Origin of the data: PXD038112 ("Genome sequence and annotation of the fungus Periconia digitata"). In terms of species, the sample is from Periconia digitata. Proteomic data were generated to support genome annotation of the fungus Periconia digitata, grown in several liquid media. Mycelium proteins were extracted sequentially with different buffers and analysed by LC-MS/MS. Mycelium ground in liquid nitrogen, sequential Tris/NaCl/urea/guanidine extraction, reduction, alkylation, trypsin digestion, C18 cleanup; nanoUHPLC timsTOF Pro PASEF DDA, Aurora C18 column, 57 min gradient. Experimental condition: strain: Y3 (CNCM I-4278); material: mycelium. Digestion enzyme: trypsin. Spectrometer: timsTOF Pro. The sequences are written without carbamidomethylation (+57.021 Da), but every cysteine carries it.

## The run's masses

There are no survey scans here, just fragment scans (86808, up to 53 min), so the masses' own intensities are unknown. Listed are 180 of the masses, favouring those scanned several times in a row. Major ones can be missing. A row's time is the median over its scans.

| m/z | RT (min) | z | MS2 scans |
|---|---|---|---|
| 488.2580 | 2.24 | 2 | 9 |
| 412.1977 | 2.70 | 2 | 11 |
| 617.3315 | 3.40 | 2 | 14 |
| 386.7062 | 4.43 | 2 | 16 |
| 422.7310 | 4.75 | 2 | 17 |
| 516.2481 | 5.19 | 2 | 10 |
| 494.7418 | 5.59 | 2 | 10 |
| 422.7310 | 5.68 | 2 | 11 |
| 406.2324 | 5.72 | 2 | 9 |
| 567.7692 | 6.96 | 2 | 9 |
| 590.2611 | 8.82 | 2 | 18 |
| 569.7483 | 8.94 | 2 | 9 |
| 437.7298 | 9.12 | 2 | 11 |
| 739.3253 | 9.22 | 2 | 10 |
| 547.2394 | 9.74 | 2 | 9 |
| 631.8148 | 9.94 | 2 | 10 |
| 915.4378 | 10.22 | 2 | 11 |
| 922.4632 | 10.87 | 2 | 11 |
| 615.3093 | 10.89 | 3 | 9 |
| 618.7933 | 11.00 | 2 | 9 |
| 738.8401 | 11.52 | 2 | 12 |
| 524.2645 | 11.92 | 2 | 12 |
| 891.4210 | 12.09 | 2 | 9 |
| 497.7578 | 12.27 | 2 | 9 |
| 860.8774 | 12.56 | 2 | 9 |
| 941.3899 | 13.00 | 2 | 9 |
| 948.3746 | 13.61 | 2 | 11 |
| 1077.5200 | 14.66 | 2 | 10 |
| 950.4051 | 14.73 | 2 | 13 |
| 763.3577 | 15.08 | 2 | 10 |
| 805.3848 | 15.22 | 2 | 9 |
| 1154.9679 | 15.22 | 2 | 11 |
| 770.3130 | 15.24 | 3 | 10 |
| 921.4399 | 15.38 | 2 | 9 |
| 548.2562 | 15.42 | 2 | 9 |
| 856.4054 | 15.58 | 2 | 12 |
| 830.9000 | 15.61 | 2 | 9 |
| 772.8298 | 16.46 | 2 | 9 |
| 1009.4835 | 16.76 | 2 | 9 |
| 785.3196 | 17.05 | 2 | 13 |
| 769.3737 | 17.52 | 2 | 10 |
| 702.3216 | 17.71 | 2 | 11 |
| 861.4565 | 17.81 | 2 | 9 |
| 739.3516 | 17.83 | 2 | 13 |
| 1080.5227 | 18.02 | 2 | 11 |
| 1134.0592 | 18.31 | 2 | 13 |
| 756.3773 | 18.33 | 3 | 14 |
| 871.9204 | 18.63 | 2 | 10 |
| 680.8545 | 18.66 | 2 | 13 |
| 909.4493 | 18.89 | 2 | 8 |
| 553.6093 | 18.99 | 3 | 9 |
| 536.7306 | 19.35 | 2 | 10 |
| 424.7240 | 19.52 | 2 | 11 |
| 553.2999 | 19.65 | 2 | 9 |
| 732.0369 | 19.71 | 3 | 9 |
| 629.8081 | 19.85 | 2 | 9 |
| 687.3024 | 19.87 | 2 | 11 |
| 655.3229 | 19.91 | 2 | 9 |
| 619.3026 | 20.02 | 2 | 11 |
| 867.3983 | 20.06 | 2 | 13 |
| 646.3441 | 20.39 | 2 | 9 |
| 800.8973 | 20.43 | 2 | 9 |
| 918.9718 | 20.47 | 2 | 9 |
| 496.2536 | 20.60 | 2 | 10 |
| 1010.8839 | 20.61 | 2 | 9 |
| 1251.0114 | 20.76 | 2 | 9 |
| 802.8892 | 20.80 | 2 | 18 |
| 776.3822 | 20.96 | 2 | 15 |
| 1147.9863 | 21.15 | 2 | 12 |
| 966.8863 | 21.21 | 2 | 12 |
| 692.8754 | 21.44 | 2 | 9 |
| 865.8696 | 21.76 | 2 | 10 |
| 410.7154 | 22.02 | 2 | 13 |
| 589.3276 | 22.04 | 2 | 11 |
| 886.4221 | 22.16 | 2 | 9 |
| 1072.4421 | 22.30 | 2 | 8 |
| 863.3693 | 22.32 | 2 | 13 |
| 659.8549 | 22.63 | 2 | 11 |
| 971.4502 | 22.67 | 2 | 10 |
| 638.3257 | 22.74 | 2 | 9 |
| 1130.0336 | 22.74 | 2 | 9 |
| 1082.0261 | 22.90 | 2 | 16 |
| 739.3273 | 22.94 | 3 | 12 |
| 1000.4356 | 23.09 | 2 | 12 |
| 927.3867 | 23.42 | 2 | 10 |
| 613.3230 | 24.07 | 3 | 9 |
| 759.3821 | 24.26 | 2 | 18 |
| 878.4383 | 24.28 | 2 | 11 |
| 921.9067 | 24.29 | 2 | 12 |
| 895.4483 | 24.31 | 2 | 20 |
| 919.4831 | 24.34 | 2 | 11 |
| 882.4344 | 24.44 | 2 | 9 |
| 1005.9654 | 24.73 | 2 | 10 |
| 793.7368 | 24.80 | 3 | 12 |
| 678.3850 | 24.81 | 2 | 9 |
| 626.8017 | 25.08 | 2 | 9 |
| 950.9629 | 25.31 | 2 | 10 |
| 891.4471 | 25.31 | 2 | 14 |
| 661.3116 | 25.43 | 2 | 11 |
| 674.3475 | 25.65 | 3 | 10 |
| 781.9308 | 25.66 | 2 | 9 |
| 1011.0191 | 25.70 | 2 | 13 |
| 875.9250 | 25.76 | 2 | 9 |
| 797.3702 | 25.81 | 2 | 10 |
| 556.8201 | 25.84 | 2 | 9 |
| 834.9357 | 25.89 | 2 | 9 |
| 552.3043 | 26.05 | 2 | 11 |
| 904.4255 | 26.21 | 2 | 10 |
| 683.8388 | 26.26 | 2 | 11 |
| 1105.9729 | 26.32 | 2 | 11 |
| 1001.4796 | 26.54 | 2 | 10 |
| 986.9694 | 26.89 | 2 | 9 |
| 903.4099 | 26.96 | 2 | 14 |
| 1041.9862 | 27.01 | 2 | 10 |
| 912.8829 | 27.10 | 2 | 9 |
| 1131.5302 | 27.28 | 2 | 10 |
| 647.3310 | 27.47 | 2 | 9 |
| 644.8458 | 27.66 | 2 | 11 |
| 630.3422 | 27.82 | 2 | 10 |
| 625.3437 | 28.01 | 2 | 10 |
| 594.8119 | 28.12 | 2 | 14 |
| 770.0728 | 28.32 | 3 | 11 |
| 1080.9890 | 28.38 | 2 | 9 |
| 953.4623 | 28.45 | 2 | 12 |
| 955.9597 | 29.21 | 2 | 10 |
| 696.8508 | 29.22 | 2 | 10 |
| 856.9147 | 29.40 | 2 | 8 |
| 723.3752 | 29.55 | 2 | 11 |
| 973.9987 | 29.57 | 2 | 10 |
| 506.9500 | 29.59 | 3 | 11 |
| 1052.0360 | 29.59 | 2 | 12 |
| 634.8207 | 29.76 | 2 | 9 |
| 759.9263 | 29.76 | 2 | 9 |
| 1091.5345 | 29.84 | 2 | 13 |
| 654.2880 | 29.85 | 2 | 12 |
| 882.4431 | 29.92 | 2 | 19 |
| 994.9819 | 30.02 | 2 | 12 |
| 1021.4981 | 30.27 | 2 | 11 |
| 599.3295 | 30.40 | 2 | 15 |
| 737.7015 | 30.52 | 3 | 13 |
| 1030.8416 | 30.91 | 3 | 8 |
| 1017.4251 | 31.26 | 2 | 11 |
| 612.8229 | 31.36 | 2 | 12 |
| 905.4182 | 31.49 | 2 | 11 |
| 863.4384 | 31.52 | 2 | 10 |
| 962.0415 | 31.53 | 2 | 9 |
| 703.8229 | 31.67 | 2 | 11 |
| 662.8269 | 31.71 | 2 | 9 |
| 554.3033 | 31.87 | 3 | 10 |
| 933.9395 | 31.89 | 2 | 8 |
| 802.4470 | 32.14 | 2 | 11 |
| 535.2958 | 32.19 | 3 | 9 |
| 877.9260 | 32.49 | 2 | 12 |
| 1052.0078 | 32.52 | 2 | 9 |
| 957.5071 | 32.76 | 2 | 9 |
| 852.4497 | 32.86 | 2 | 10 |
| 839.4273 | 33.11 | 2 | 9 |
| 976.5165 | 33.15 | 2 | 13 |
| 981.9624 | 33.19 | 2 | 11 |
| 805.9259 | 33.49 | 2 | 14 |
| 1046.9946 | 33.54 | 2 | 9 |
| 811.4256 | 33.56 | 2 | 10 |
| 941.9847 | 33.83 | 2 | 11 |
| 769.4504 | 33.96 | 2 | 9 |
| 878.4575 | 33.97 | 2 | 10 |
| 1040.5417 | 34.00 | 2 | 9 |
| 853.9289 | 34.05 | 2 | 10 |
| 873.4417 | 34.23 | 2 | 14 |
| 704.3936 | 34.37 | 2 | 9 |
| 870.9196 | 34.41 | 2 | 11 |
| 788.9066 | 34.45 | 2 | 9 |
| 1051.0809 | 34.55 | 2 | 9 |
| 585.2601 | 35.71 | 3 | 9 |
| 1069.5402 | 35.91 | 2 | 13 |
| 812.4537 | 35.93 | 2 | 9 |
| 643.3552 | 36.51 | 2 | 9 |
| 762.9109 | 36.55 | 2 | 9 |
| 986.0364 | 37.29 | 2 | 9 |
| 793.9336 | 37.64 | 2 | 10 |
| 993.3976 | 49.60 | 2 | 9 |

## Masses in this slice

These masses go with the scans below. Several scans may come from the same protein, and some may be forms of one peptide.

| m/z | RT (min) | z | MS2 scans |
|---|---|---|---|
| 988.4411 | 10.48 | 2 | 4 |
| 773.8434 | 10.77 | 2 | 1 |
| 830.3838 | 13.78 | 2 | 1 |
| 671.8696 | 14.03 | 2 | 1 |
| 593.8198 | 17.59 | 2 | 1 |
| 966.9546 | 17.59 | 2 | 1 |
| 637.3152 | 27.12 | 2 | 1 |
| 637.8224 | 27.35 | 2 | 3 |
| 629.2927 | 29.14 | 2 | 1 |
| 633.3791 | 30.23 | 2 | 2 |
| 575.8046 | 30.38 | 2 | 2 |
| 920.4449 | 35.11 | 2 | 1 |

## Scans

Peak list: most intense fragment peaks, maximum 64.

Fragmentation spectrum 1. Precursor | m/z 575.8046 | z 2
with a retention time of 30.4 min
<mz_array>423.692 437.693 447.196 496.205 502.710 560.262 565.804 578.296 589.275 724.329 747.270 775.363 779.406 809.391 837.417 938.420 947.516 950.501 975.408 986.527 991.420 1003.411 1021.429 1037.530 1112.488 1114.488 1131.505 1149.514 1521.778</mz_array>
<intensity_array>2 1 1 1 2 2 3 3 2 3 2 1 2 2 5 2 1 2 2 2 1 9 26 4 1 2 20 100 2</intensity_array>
Marked peaks: 724.329 = y6, 837.417 = y7, 950.501 = y8, 1037.530 = y9
Possible peptides:
* LSILMEGPYK | 0.90
Source protein: Uncharacterized protein (PDIGIT_LOCUS15245, A0A9W4UX82)

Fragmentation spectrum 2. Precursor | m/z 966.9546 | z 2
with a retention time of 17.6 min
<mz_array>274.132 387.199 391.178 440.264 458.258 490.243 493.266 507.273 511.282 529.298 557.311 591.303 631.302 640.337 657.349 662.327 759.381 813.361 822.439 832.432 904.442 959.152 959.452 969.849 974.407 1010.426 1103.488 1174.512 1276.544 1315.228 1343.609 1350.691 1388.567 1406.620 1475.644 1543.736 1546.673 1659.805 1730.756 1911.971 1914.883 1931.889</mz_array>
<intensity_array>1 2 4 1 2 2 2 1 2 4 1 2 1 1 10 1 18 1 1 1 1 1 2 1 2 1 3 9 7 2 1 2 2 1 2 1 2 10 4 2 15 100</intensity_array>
Marked peaks: 274.132 = b3, 391.178 = y3, 458.258 = b5, 490.243 = y4, 511.282 = b6-H2O, 529.298 = b6, 591.303 = y5, 640.337 = b7-NH3, 657.349 = b7, 662.327 = y6, 759.381 = y7, 959.452 = y9, 1103.488 = b11, 1174.512 = b12, 1276.544 = y12, 1475.644 = y14, 1546.673 = y15
Possible peptides:
* TTALAAQSDDEAPATVDEK | 0.99
Source protein: Uncharacterized protein (PDIGIT_LOCUS15245, A0A9W4UX82)

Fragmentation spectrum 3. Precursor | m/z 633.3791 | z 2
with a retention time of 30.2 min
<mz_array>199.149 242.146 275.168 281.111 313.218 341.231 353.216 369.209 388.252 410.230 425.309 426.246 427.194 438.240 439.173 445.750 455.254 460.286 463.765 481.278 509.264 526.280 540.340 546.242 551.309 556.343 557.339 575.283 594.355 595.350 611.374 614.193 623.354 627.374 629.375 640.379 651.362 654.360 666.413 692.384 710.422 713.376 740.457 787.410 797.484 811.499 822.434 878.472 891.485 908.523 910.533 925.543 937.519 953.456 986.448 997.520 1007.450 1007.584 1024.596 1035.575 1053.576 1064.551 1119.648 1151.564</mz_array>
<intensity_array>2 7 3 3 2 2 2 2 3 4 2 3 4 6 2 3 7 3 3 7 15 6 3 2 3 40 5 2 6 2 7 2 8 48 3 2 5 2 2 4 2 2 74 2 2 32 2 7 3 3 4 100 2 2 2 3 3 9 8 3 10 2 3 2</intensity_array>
Marked peaks: 242.146 = b3, 275.168 = y2, 353.216 = internal AIAP, 388.252 = y3, 438.240 = b5-NH3, 455.254 = b5, 509.264 = b6-NH3, 556.343 = y5, 627.374 = y6, 710.422 = b8, 740.457 = y7, 811.499 = y8, 908.523 = y9-NH3, 925.543 = y9, 1007.584 = y10-NH3, 1024.596 = y10, 1119.648 = b12
Possible peptides:
* AGLVNAIAPALQK | 0.99
Source protein: Uncharacterized protein (PDIGIT_LOCUS15245, A0A9W4UX82)

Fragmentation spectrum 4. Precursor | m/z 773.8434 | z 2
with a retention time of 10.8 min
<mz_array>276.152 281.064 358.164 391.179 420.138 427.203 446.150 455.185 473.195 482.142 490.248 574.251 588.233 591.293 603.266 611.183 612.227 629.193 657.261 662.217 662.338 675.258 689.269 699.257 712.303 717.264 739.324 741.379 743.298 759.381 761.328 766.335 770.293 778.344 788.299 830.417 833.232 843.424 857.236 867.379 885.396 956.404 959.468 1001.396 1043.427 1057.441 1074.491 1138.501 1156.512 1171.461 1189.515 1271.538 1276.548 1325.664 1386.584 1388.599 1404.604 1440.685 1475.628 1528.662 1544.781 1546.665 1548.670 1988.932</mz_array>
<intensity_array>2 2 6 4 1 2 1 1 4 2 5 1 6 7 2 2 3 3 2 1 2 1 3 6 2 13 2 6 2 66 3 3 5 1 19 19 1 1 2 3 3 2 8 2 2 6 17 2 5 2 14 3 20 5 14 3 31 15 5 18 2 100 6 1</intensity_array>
Against scan 2, this peptide measures about 386.22 Da lighter. Shared peaks include scan 2's y3, y4, y5, y6, y7, y9, y12 and y14. Shifted by that mass: scan 2's b11 to 717.264 (b7 here), b12 to 788.299 (b8 here).
Marked peaks: 276.152 = y2, 358.164 = b4, 391.179 = y3, 446.150 = internal QSDD, 455.185 = b5-H2O, 473.195 = b5, 490.248 = y4, 588.233 = b6, 591.293 = y5, 662.338 = y6, 689.269 = a7, 699.257 = b7-H2O, 717.264 = b7, 741.379 = y7-H2O, 759.381 = y7, 770.293 = b8-H2O, 788.299 = b8, 830.417 = y8, 956.404 = b10, 959.468 = y9, 1057.441 = b11, 1074.491 = y10, 1138.501 = b12-H2O, 1156.512 = b12, 1189.515 = y11, 1271.538 = b13, 1276.548 = y12, 1386.584 = y13-H2O, 1404.604 = y13, 1475.628 = y14
Possible peptides:
* AAQSDDEAPATVDEK | 0.99
Source protein: Uncharacterized protein (PDIGIT_LOCUS15245, A0A9W4UX82)

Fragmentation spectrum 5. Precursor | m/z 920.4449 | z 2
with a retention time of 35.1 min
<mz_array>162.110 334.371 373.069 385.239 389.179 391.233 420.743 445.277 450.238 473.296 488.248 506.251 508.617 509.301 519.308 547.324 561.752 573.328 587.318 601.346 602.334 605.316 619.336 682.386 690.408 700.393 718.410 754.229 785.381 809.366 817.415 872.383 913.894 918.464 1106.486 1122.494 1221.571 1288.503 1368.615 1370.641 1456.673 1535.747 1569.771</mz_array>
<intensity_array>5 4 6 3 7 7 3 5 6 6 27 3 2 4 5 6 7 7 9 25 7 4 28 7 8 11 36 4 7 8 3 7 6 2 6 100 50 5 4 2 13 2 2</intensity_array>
Marked peaks: 385.239 = b4, 561.752 = y9^2+, 619.336 = b6, 690.408 = a7, 700.393 = b7-H2O, 718.410 = b7, 809.366 = y6, 1122.494 = y9, 1221.571 = y10, 1368.615 = y11
Possible peptides:
* TAVISFVPDTDNEYLR | 0.90
Source protein: Uncharacterized protein (PDIGIT_LOCUS15245, A0A9W4UX82)

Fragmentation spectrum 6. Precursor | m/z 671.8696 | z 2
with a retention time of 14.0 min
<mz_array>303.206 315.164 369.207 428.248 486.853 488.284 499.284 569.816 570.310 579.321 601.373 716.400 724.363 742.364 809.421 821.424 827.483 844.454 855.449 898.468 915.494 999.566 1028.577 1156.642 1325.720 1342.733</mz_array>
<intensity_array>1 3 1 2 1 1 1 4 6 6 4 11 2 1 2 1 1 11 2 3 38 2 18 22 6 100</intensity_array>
Marked peaks: 315.164 = b3, 428.248 = b4, 499.284 = b5, 569.816 = y10-H2O^2+, 570.310 = y10-NH3^2+, 601.373 = y5, 716.400 = y6, 724.363 = b7-H2O, 742.364 = b7, 844.454 = y7, 855.449 = b8, 898.468 = y8-NH3, 915.494 = y8, 1028.577 = y9, 1156.642 = y10, 1342.733 = prec
Possible peptides:
* SVQIAQDIANKR | 0.99
Source protein: Uncharacterized protein (PDIGIT_LOCUS15245, A0A9W4UX82)

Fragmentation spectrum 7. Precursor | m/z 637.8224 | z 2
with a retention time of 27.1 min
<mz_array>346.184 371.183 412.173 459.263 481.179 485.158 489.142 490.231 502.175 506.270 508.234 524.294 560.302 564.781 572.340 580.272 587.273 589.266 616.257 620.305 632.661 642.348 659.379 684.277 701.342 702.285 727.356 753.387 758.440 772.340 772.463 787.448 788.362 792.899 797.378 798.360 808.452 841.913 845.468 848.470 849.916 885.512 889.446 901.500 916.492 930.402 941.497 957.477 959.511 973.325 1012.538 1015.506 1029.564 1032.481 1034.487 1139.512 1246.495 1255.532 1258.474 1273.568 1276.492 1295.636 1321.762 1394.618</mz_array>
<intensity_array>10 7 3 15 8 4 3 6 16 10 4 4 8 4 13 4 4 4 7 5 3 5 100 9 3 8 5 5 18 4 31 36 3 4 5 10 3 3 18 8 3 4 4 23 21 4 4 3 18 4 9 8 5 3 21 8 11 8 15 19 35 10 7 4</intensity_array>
Marked peaks: 346.184 = y3, 459.263 = y4, 502.175 = b4, 506.270 = y9-H2O^2+, 572.340 = y5, 642.348 = y6-NH3, 659.379 = y6, 684.277 = b6-H2O, 702.285 = b6, 772.463 = y7, 798.360 = b7-NH3, 901.500 = y8, 1012.538 = y9-NH3, 1029.564 = y9
Possible peptides:
* DEQELSIIGNR as its M+1 isotope | 0.99
Source protein: Uncharacterized protein (PDIGIT_LOCUS15245, A0A9W4UX82)

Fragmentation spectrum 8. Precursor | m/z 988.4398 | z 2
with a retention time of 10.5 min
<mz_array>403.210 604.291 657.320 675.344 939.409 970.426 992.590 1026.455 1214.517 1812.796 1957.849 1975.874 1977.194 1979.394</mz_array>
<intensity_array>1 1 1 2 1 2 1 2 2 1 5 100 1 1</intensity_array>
Marked peaks: 403.210 = y3, 604.291 = b7, 657.320 = b8-H2O, 675.344 = b8, 939.409 = y9, 1026.455 = y10, 1214.517 = y12, 1975.874 = prec
Possible peptides:
* TGTATATASSTSTSSSSSPMR | 0.90
Source protein: Uncharacterized protein (PDIGIT_LOCUS15245, A0A9W4UX82)

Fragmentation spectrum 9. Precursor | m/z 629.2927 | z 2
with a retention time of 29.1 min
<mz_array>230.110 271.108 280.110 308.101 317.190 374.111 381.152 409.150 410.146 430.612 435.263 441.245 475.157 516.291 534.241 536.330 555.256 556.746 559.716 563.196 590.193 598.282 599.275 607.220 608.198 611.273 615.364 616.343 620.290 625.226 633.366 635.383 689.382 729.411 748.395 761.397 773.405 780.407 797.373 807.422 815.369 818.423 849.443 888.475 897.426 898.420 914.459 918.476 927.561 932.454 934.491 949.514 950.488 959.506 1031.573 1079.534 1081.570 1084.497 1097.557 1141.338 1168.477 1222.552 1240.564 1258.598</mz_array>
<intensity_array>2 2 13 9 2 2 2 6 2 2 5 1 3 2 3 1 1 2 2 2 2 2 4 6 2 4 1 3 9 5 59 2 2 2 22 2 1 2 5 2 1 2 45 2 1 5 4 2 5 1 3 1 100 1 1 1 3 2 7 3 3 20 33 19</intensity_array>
Marked peaks: 280.110 = a2, 308.101 = b2, 317.190 = y5^2+, 381.152 = a3, 409.150 = b3, 435.263 = y3, 607.220 = b5-H2O, 615.364 = y5-H2O, 616.343 = y5-NH3, 620.290 = prec-H2O^2+, 625.226 = b5, 633.366 = y5, 748.395 = y6, 849.443 = y7, 950.488 = y8, 1079.534 = y9-H2O, 1097.557 = y9
Possible peptides:
* CFTTDPTFLR | 0.99
Source protein: Uncharacterized protein (PDIGIT_LOCUS15245, A0A9W4UX82)

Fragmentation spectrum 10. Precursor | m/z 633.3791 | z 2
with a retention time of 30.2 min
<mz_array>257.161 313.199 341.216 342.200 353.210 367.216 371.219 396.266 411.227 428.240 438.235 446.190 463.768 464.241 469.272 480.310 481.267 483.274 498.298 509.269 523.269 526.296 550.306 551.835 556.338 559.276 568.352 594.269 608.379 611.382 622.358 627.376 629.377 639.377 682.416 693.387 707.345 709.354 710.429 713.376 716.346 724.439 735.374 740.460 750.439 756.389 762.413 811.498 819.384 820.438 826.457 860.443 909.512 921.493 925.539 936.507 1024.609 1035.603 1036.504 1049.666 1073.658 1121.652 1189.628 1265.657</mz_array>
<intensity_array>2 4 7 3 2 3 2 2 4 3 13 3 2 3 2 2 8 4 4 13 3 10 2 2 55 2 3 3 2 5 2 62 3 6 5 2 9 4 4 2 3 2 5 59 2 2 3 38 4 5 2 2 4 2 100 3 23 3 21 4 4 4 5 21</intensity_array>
Same precursor as scan 3 and at about the same time. Shared peaks include scan 3's y5, y6, y7, y8, y9 and y10.
Marked peaks: 257.161 = y2-H2O, 341.216 = b4, 438.235 = b5-NH3, 498.298 = a6, 509.269 = b6-NH3, 526.296 = b6, 556.338 = y5, 611.382 = a7, 622.358 = b7-NH3, 627.376 = y6, 639.377 = b7, 693.387 = b8-NH3, 740.460 = y7, 811.498 = y8, 925.539 = y9, 1024.609 = y10
Possible peptides:
* AGLVNAIAPALQK | 0.99
Source protein: Uncharacterized protein (PDIGIT_LOCUS15245, A0A9W4UX82)

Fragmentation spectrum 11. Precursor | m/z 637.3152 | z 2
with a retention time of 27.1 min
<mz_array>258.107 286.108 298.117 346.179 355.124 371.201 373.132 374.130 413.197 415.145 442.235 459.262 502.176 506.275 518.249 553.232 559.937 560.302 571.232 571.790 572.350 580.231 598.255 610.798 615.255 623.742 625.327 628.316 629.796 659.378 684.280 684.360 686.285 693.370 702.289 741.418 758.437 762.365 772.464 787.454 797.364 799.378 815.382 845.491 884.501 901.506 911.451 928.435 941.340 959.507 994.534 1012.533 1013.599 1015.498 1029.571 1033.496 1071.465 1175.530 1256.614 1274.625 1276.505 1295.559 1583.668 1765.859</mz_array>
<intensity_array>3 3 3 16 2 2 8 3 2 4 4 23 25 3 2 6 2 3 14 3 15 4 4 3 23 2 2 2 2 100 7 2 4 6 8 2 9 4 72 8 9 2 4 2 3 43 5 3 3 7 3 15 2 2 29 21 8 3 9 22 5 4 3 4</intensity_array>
Marked peaks: 258.107 = internal EQ, 346.179 = y3, 355.124 = b3-H2O, 373.132 = b3, 442.235 = y4-NH3, 459.262 = y4, 502.176 = b4, 506.275 = y9-H2O^2+, 572.350 = y5, 615.255 = b5, 628.316 = prec-H2O^2+, 659.378 = y6, 684.280 = b6-H2O, 702.289 = b6, 772.464 = y7, 797.364 = b7-H2O, 815.382 = b7, 901.506 = y8, 1012.533 = y9-NH3, 1029.571 = y9
Possible peptides:
* DEQELSIIGNR | 0.99
Source protein: Uncharacterized protein (PDIGIT_LOCUS15245, A0A9W4UX82)

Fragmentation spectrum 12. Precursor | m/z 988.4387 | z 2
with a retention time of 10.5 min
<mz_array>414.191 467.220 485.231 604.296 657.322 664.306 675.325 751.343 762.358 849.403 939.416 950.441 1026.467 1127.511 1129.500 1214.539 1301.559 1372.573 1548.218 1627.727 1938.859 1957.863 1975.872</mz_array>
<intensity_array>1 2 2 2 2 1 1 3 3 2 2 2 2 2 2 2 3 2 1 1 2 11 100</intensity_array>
The same precursor as scan 8 and at about the same time. The peaks in common include that scan's b7, y9, y10 and y12.
Marked peaks: 414.191 = b5-H2O, 485.231 = b6-H2O, 604.296 = b7, 657.322 = b8-H2O, 664.306 = y6, 675.325 = b8, 751.343 = y7, 762.358 = b9, 849.403 = b10, 939.416 = y9, 950.441 = b11, 1026.467 = y10, 1127.511 = y11, 1214.539 = y12, 1301.559 = y13, 1627.727 = y17-H2O
Possible peptides:
* TGTATATASSTSTSSSSSPMR | 0.90
Source protein: Uncharacterized protein (PDIGIT_LOCUS15245, A0A9W4UX82)

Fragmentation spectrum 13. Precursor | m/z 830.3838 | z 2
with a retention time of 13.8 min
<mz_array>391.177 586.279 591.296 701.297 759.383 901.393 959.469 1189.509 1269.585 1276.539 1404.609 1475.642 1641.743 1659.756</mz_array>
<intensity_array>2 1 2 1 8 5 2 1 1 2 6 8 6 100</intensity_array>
Against scan 4, the neutral mass is about 113.08 Da heavier. Shared peaks include scan 4's y3, y5, y7, y9, y11, y12, y13 and y14. Shifted by that mass: that scan's b5 to 586.279 (b6 here), b6 to 701.297 (b7 here), b8 to 901.393 (b9 here), b12 to 1269.585 (b13 here).
Marked peaks: 391.177 = y3, 586.279 = b6, 591.296 = y5, 701.297 = b7, 759.383 = y7, 901.393 = b9, 959.469 = y9, 1189.509 = y11, 1269.585 = b13, 1276.539 = y12, 1404.609 = y13, 1475.642 = y14, 1659.756 = prec
Possible peptides:
* LAAQSDDEAPATVDEK | 0.99
Source protein: Uncharacterized protein (PDIGIT_LOCUS15245, A0A9W4UX82)

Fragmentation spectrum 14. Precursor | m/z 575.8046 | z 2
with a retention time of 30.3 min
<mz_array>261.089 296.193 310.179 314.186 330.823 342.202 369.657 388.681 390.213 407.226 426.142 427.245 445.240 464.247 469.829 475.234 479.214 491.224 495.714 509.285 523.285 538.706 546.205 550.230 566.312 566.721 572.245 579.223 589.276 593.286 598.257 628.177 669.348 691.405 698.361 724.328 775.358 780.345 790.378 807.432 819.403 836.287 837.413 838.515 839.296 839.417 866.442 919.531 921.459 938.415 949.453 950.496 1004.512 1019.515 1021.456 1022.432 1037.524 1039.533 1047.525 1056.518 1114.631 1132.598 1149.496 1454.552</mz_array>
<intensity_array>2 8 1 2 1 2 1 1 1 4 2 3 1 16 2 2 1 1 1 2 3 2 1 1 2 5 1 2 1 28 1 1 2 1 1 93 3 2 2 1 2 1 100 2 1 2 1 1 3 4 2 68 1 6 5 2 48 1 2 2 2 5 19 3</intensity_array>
The same precursor as scan 1 and at about the same time. The peaks in common include that scan's y6, y7, y8 and y9.
Marked peaks: 261.089 = internal ME, 296.193 = b3-H2O, 407.226 = y3, 464.247 = y4, 593.286 = y5, 724.328 = y6, 819.403 = y7-H2O, 837.413 = y7, 950.496 = y8, 1004.512 = b9, 1019.515 = y9-H2O, 1037.524 = y9
Possible peptides:
* LSILMEGPYK | 0.99
Source protein: Uncharacterized protein (PDIGIT_LOCUS15245, A0A9W4UX82)

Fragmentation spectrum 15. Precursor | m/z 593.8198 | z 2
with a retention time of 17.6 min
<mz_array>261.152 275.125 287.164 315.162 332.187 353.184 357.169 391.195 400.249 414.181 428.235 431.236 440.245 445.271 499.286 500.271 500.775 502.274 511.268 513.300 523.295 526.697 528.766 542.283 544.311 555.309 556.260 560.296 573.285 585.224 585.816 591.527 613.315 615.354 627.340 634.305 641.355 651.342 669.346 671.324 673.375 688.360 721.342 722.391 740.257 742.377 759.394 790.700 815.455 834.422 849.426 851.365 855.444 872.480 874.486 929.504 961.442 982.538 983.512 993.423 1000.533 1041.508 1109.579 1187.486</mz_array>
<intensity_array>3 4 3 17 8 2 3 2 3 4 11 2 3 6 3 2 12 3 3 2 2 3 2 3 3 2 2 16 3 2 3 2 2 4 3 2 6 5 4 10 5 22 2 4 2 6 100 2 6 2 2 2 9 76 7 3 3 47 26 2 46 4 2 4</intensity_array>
Compared with scan 6, this peptide measures about 156.10 Da lighter. Shared peaks include scan 6's b3, b5, b7 and b8. Moved by the same mass: that scan's y5 to 445.271 (y4 here), y6 to 560.296 (y5 here), y7 to 688.360 (y6 here), y8 to 759.394 (y7 here), y9 to 872.480 (y8 here).
Marked peaks: 261.152 = y2, 287.164 = a3, 315.162 = b3, 332.187 = y3, 428.235 = y8-NH3^2+, 445.271 = y4, 499.286 = b5, 500.775 = y9^2+, 542.283 = y5-H2O, 560.296 = y5, 627.340 = b6, 671.324 = y6-NH3, 688.360 = y6, 742.377 = b7, 759.394 = y7, 855.444 = b8, 872.480 = y8, 982.538 = y9-H2O, 983.512 = y9-NH3, 1000.533 = y9
Possible peptides:
* SVQIAQDIANK | 0.99
Source protein: Uncharacterized protein (PDIGIT_LOCUS15245, A0A9W4UX82)

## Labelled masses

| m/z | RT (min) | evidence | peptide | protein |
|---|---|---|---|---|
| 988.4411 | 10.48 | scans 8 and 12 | TGTATATASSTSTSSSSSPMR | Uncharacterized protein (A0A9W4UX82) |
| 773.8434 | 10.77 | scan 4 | AAQSDDEAPATVDEK | Uncharacterized protein (A0A9W4UX82) |
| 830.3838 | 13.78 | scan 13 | LAAQSDDEAPATVDEK | Uncharacterized protein (A0A9W4UX82) |
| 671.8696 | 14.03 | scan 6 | SVQIAQDIANKR | Uncharacterized protein (A0A9W4UX82) |
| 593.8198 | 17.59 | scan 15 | SVQIAQDIANK | Uncharacterized protein (A0A9W4UX82) |
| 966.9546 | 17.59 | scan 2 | TTALAAQSDDEAPATVDEK | Uncharacterized protein (A0A9W4UX82) |
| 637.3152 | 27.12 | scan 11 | DEQELSIIGNR | Uncharacterized protein (A0A9W4UX82) |
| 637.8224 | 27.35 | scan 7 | DEQELSIIGNR as its M+1 isotope | Uncharacterized protein (A0A9W4UX82) |
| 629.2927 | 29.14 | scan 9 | CFTTDPTFLR | Uncharacterized protein (A0A9W4UX82) |
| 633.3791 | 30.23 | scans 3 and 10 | AGLVNAIAPALQK | Uncharacterized protein (A0A9W4UX82) |
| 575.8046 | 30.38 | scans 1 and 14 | LSILMEGPYK | Uncharacterized protein (A0A9W4UX82) |
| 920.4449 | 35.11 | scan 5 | TAVISFVPDTDNEYLR | Uncharacterized protein (A0A9W4UX82) |

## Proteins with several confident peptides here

- Scans 1, 2, 3, 4, 5, 6, 7, 8, 9, 10, 11, 12, 13, 14 and 15: 11 peptides of Uncharacterized protein (PDIGIT_LOCUS15245, A0A9W4UX82). These scans cover residues 77-86, 321-331, 492-507, 538-577, 606-615, 663-675 and 729-740 of its 751 residues.